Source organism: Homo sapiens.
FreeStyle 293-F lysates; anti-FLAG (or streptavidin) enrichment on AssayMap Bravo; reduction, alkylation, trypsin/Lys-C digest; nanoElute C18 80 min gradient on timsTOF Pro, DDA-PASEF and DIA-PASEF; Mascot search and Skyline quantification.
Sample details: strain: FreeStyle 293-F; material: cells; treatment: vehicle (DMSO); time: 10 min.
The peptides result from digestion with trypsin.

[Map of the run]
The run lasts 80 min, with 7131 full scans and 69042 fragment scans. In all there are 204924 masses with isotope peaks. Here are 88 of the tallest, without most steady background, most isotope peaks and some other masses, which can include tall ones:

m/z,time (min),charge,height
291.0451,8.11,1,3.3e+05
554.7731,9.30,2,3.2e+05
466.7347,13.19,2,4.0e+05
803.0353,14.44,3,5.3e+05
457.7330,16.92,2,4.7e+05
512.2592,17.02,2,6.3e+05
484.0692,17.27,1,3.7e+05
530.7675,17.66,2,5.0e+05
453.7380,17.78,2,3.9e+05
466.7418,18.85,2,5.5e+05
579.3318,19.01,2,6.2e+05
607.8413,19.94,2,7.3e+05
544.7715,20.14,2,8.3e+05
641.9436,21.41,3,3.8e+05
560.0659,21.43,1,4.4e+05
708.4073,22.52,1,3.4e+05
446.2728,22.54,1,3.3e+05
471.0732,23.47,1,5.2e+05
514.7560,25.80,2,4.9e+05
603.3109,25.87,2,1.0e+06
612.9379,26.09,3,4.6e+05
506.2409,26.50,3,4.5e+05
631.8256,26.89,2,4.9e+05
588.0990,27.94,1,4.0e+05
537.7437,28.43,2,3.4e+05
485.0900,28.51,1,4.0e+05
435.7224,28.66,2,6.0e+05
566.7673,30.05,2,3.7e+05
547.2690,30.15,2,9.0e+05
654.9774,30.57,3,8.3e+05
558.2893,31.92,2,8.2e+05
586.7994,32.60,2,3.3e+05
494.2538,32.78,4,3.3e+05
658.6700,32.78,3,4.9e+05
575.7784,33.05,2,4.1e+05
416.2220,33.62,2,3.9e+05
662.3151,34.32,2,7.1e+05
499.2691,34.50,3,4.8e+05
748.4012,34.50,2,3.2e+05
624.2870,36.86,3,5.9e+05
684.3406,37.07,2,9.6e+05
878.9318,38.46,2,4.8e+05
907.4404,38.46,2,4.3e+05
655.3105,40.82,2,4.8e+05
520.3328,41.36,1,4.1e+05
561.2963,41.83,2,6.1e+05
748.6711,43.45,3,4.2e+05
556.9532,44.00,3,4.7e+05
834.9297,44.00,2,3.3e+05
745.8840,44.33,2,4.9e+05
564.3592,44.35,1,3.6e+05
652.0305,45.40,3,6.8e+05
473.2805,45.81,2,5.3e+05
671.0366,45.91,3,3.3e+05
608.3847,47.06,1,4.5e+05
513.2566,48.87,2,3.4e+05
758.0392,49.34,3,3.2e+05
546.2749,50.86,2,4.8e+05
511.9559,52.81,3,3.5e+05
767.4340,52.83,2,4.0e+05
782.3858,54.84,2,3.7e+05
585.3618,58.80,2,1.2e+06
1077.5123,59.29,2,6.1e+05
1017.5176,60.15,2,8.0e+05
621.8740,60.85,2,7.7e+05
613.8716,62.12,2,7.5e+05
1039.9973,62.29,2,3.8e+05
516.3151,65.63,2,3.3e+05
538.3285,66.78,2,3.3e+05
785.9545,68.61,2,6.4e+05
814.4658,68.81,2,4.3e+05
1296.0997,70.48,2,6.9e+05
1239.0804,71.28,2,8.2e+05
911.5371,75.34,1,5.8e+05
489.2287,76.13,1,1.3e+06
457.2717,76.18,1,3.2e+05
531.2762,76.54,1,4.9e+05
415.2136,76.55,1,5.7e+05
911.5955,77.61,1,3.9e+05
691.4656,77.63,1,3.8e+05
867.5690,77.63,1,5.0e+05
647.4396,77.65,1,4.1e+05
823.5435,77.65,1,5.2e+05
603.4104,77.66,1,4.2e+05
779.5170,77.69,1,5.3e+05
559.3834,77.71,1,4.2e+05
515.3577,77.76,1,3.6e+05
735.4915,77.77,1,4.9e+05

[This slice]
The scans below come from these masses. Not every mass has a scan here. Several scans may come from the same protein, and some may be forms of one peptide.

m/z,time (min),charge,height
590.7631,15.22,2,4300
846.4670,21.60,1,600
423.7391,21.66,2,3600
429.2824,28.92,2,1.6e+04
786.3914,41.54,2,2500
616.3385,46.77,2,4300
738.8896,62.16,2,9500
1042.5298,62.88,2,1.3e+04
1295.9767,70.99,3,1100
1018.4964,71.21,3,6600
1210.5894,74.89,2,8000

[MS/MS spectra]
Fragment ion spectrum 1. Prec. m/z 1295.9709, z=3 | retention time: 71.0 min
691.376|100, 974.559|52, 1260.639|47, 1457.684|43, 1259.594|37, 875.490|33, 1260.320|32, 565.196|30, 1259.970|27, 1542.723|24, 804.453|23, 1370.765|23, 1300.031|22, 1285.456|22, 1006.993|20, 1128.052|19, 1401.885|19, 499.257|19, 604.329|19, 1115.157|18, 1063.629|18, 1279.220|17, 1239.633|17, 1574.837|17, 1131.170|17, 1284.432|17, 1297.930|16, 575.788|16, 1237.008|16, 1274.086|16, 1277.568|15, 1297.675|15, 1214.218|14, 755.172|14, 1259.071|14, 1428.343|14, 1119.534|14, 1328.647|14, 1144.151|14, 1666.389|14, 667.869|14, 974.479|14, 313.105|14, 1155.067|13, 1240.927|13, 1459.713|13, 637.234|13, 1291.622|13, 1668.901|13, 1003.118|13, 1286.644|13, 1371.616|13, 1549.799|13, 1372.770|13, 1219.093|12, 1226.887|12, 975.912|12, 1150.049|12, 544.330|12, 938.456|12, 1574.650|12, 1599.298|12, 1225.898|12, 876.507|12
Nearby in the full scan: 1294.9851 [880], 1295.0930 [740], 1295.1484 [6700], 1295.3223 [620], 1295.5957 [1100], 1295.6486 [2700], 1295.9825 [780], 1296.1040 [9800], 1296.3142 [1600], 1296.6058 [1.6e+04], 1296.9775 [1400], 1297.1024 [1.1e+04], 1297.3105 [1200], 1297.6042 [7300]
Candidates, best first:
1. FHLTPLSYETLEFASGFASEQC[Carbamidomethyl]PEGIVAISTNTLR (confidence 90%)
From: Splicing factor 3B subunit 3 (SF3B3, Q15393)
Explained peaks:
b4	499.257
y10^2	544.330
y5	604.329
y6	691.376
y7	804.453
y8	875.490
y9	974.559
y23-H2O^2	1219.093
y13	1370.765
b24^2	1371.616

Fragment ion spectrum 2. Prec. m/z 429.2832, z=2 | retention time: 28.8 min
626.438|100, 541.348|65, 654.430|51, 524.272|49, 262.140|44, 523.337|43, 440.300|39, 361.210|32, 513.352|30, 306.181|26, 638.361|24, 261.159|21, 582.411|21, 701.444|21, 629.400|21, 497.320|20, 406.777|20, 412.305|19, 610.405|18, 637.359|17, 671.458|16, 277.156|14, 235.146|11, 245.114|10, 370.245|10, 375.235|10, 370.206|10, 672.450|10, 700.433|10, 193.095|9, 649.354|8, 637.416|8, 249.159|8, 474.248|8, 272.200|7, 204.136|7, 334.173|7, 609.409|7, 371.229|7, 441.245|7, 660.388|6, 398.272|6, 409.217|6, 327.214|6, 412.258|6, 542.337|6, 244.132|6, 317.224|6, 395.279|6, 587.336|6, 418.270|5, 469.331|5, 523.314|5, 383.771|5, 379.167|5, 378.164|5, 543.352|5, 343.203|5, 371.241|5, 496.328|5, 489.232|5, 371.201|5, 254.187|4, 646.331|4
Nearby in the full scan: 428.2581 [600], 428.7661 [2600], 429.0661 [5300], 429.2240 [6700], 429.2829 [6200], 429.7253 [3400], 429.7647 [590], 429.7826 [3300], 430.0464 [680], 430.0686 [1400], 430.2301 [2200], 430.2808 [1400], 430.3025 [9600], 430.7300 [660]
Candidates, best first: no peptide assigned

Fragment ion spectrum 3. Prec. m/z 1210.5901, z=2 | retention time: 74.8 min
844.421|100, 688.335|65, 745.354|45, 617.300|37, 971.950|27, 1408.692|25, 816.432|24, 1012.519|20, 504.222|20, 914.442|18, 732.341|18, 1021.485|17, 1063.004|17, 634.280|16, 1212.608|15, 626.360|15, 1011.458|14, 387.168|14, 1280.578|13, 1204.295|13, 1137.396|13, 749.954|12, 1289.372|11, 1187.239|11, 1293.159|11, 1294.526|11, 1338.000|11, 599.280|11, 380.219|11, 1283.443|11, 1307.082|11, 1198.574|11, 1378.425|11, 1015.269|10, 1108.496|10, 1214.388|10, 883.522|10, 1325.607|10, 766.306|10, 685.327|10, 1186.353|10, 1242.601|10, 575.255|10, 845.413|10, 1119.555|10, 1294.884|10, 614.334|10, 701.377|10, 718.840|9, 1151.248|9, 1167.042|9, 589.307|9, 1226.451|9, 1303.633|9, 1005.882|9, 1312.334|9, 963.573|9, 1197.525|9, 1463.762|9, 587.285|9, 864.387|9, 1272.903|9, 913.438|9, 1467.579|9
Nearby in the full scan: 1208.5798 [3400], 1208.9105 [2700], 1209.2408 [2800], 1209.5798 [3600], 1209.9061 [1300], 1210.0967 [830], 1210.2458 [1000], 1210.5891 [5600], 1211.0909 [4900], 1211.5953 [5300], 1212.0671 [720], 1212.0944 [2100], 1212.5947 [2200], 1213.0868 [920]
Candidates, best first:
1. C[Carbamidomethyl]LTEIAGVSVSQYEEQFVTLF (confidence 90%)
From: Exportin-1 (XPO1, O14980)
Explained peaks:
y3	380.219
b4	504.222
a5	589.307
b5-H2O	599.280
b5	617.300
y5	626.360
b6	688.335
b7	745.354
a8	816.432
b8	844.421
b9-H2O	913.438
b10-H2O	1012.519
y10	1303.633
b13	1408.692

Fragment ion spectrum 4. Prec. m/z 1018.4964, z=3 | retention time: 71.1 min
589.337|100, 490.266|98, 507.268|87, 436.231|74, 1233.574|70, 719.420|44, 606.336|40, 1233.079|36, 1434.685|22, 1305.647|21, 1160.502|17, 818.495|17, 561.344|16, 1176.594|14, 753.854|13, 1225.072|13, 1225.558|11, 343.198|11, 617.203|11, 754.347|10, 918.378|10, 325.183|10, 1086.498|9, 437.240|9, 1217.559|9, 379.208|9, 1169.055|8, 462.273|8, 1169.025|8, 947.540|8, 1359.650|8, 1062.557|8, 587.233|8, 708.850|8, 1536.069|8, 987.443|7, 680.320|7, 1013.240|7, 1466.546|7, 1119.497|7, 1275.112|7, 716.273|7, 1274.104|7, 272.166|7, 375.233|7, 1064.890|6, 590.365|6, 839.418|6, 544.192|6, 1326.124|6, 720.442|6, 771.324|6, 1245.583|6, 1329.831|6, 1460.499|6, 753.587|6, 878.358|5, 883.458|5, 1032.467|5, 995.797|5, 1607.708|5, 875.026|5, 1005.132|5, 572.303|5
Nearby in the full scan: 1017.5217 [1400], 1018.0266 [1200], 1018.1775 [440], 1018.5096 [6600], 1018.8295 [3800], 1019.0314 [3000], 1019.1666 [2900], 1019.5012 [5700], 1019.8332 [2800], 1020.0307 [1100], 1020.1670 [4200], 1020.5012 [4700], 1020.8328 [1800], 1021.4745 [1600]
Candidates, best first:
1. [Carbamidomethyl]-ITAFVPNDGC[Carbamidomethyl]LNFIEENDEVLVAGFGR (confidence 70%)
2. something unlisted (confidence 30%)
From: Small ribosomal subunit protein uS12 (RPS23, P62266), if the peptide is right
Explained peaks:
b3-H2O	325.183
b3	343.198
y3	379.208
y4	436.231
a4	462.273
b4	490.266
y5	507.268
b5	589.337
y6	606.336
y13-H2O^2	708.850
y7	719.420
y8	818.495
y15-NH3^2	839.418
y9	947.540
y10	1062.557
y11	1176.594
y22^2	1233.079
y22^2+i	1233.574
b11	1245.583
y23-NH3^2	1274.104
y12	1305.647
b12	1359.650
y13	1434.685

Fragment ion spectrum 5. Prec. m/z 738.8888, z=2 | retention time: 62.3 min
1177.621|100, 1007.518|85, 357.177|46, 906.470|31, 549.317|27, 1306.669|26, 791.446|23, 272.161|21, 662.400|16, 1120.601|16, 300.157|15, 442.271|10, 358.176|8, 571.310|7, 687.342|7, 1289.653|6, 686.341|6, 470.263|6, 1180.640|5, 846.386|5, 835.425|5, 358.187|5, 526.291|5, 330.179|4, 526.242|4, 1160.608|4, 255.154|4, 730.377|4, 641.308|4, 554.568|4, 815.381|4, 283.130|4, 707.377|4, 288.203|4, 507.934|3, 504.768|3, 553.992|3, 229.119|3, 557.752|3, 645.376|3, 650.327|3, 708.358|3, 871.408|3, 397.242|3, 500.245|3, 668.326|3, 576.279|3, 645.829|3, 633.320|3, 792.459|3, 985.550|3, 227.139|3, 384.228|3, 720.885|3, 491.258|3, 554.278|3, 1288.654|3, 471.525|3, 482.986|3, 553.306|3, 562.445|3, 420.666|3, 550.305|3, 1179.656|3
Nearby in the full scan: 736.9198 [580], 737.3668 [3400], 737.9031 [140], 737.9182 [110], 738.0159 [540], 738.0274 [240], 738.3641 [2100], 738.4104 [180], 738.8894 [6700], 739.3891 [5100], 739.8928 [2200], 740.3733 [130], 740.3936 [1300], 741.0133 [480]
Candidates, best first:
1. [Carbamidomethyl]-LEGLTDEINFLR (confidence 85%)
2. something unlisted (confidence 15%)
From: Keratin, type II cytoskeletal 8 (KRT8, P05787) (or a close relative)
Explained peaks:
a2	272.161
y2	288.203
b2	300.157
b3	357.177
a4	442.271
b4	470.263
y4	549.317
b5	571.310
y5-NH3	645.376
y5	662.400
b6-H2O	668.326
b6	686.341
p-NH3^2	730.377
y6	791.446
b7	815.381
y7	906.470
y8	1007.518
y9	1120.601
y10-NH3	1160.608
y10	1177.621
y11-H2O	1288.654
y11	1306.669

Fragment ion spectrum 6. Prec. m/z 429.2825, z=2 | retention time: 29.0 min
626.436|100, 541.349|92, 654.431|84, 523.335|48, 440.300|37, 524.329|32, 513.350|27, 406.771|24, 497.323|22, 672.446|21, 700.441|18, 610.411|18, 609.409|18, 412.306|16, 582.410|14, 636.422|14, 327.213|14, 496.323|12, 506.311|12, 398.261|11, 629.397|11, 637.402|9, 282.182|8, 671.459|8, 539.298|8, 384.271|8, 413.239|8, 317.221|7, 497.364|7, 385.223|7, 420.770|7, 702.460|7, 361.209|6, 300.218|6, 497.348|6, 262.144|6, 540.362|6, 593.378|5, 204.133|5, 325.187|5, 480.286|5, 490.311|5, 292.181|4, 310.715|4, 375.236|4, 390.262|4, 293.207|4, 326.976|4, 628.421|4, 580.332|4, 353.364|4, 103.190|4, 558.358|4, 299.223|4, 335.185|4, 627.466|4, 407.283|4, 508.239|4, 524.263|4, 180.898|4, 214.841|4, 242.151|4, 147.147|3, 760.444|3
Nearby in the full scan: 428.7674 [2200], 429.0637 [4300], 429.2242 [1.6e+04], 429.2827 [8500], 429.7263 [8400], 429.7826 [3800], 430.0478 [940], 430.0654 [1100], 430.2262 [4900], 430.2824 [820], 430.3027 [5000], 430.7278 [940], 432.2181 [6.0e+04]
Candidates, best first: unassigned

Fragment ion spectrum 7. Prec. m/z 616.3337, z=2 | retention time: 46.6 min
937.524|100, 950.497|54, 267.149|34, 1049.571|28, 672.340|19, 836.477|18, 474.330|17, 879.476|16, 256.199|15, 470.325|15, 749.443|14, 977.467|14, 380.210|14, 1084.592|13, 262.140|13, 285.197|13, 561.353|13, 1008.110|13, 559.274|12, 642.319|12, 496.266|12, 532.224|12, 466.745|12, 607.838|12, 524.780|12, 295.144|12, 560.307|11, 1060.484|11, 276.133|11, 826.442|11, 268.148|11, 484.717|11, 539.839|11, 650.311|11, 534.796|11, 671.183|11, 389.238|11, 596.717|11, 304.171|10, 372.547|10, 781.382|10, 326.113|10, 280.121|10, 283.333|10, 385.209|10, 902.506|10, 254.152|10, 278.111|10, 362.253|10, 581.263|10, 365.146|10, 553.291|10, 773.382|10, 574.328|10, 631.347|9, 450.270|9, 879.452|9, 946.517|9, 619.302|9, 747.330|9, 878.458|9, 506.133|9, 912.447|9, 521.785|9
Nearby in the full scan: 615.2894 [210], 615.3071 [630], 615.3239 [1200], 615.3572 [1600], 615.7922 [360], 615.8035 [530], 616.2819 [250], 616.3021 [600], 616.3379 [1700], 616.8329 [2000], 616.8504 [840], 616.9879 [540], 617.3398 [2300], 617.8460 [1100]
Candidates, best first:
1. FFTSSTSLTLK (confidence 99%)
From: Nuclear pore complex protein Nup88 (NUP88, Q99567)
Explained peaks:
a2	267.149
b2	295.144
y4	474.330
y7	749.443
y8	836.477
y9	937.524
y10	1084.592

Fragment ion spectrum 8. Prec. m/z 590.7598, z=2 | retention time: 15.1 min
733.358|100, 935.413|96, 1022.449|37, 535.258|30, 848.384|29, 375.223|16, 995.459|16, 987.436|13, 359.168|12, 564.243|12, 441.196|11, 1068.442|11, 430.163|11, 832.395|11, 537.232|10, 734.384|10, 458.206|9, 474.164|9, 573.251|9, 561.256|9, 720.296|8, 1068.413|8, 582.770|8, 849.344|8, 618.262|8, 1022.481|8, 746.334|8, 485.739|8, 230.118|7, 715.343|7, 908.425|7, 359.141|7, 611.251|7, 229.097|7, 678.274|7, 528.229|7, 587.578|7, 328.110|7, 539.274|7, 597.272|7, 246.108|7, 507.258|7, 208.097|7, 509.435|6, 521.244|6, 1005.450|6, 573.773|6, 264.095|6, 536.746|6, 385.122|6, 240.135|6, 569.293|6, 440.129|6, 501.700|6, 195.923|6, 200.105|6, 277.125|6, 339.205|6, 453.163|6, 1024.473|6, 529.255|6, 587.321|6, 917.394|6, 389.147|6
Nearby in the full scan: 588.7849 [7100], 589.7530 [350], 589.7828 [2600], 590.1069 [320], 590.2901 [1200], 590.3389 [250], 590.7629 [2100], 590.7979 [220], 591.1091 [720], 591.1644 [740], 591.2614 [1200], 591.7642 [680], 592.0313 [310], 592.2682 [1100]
Candidates, best first:
1. [Carbamidomethyl]-TSSDPTC[Carbamidomethyl]VEK (confidence 80%)
2. something unlisted (confidence 20%)
From: Exportin-1 (XPO1, O14980), if the peptide is right
Explained peaks:
b2	246.108
int PTC[Carbamidomethyl]	359.141
y3	375.223
int C[Carbamidomethyl]VE	389.147
b4-H2O	430.163
int PTC[Carbamidomethyl]V	458.206
int DPTC[Carbamidomethyl]	474.164
y4	535.258
y6-H2O	715.343
y6	733.358
y7	848.384
y8-H2O	917.394
y8	935.413
y9	1022.449

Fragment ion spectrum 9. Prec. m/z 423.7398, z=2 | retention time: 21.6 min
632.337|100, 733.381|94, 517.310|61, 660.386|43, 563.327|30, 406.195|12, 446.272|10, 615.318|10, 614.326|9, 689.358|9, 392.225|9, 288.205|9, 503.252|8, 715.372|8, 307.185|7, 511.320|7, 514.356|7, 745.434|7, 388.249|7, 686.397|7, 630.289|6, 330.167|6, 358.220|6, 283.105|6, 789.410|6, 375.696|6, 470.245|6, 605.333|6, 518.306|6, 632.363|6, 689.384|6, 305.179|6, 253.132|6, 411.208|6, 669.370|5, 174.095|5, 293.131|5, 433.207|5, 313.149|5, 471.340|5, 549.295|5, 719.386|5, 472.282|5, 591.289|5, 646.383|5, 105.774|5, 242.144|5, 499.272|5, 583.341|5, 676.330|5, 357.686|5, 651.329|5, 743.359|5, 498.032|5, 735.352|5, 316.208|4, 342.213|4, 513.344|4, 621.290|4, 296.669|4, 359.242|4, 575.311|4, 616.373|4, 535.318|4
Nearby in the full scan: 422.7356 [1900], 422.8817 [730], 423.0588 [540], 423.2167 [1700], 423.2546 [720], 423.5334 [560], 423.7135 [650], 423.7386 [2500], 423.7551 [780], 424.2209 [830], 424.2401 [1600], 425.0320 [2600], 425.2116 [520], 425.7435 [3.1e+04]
Candidates, best first:
1. ITDASALR (confidence 99%)
From: Exportin-6 (XPO6, Q96QU8)
Explained peaks:
y2	288.205
b3	330.167
y3-NH3	342.213
y3	359.242
y4	446.272
y5	517.310
y6-H2O	614.326
y6-NH3	615.318
y6	632.337
y7-H2O	715.372
y7	733.381

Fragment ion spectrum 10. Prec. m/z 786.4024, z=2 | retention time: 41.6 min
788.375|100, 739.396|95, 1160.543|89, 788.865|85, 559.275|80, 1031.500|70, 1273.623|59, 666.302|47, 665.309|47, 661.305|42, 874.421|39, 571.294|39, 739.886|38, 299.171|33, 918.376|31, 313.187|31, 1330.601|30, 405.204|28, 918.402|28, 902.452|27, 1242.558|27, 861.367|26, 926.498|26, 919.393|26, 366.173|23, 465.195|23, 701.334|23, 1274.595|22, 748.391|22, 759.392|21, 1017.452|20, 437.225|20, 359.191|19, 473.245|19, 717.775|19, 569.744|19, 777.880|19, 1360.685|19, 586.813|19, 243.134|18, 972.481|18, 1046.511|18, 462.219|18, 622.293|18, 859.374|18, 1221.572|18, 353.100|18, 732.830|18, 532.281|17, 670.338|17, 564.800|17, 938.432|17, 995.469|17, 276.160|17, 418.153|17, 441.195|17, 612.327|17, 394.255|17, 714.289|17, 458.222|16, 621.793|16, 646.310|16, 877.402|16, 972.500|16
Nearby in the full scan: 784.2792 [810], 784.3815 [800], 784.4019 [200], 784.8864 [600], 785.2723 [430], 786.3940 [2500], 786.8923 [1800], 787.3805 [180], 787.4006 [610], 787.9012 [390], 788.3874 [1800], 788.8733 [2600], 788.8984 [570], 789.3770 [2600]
Candidates, best first:
1. [Carbamidomethyl]-GVVTNGLDLSPADEK (confidence 70%)
2. something unlisted (confidence 30%)
From: Neurofilament medium polypeptide (NEFM, P07197), if the peptide is right
Explained peaks:
y2	276.160
b3	313.187
y4	462.219
y5	559.275
y12-NH3^2	621.793
y12-NH3^2+i	622.293
y6	646.310
y7	759.392
p-NH3^2	777.880
y8	874.421
b9	926.498

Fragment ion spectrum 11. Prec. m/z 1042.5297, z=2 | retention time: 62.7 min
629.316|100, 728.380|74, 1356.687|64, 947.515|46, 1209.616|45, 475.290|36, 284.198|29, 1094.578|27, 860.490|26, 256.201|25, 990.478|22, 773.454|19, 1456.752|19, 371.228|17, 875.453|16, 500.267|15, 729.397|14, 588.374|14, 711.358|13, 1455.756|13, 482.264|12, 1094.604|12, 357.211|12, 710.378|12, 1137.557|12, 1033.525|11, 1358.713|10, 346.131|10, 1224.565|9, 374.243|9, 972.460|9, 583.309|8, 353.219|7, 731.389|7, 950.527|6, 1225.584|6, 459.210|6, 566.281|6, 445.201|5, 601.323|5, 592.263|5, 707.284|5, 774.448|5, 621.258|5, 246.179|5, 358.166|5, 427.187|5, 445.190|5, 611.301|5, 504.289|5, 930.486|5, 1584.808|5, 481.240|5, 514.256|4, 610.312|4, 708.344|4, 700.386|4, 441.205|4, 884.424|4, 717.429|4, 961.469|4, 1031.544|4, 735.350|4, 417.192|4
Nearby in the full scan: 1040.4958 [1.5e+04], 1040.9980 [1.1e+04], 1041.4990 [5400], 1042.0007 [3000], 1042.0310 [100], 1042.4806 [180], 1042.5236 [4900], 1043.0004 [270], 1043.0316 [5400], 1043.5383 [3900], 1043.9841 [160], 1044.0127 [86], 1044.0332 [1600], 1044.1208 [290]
Candidates, best first:
1. [Carbamidomethyl]-LLSEEVFDFSSGQITQVK (confidence 70%)
2. something unlisted (confidence 30%)
From: Exportin-1 (XPO1, O14980), if the peptide is right
Explained peaks:
y2	246.179
a2	256.201
b2	284.198
b3-H2O	353.219
y3-NH3	357.211
b3	371.228
y3	374.243
int LSEE	459.210
y4	475.290
b4-H2O	482.264
b4	500.267
y5	588.374
a5	601.323
b5-H2O	611.301
b5	629.316
a6	700.386
b6-H2O	710.378
b6	728.380
y7	773.454
y8	860.490
b7	875.453
y9-NH3	930.486
y9	947.515
b8-H2O	972.460
b8	990.478
p-H2O^2	1033.525
y10	1094.578
b9	1137.557
y11	1209.616
b10	1224.565
y12	1356.687
y13	1455.756
y13+i	1456.752
y14	1584.808

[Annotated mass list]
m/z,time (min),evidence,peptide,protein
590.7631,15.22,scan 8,[Carbamidomethyl]-TSSDPTC[Carbamidomethyl]VEK (uncertain),"XPO1, if the peptide is right"
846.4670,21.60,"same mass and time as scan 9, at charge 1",ITDASALR,XPO6
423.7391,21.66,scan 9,ITDASALR,XPO6
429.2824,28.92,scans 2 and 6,unknown,-
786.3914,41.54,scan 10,[Carbamidomethyl]-GVVTNGLDLSPADEK (uncertain),"NEFM, if the peptide is right"
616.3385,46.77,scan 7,FFTSSTSLTLK,NUP88
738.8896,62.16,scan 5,[Carbamidomethyl]-LEGLTDEINFLR,KRT8 (or a close relative)
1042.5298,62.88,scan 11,[Carbamidomethyl]-LLSEEVFDFSSGQITQVK (uncertain),"XPO1, if the peptide is right"
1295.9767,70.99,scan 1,FHLTPLSYETLEFASGFASEQC[Carbamidomethyl]PEGIVAISTNTLR,SF3B3
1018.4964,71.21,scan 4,[Carbamidomethyl]-ITAFVPNDGC[Carbamidomethyl]LNFIEENDEVLVAGFGR (uncertain),"RPS23, if the peptide is right"
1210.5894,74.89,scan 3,C[Carbamidomethyl]LTEIAGVSVSQYEEQFVTLF,XPO1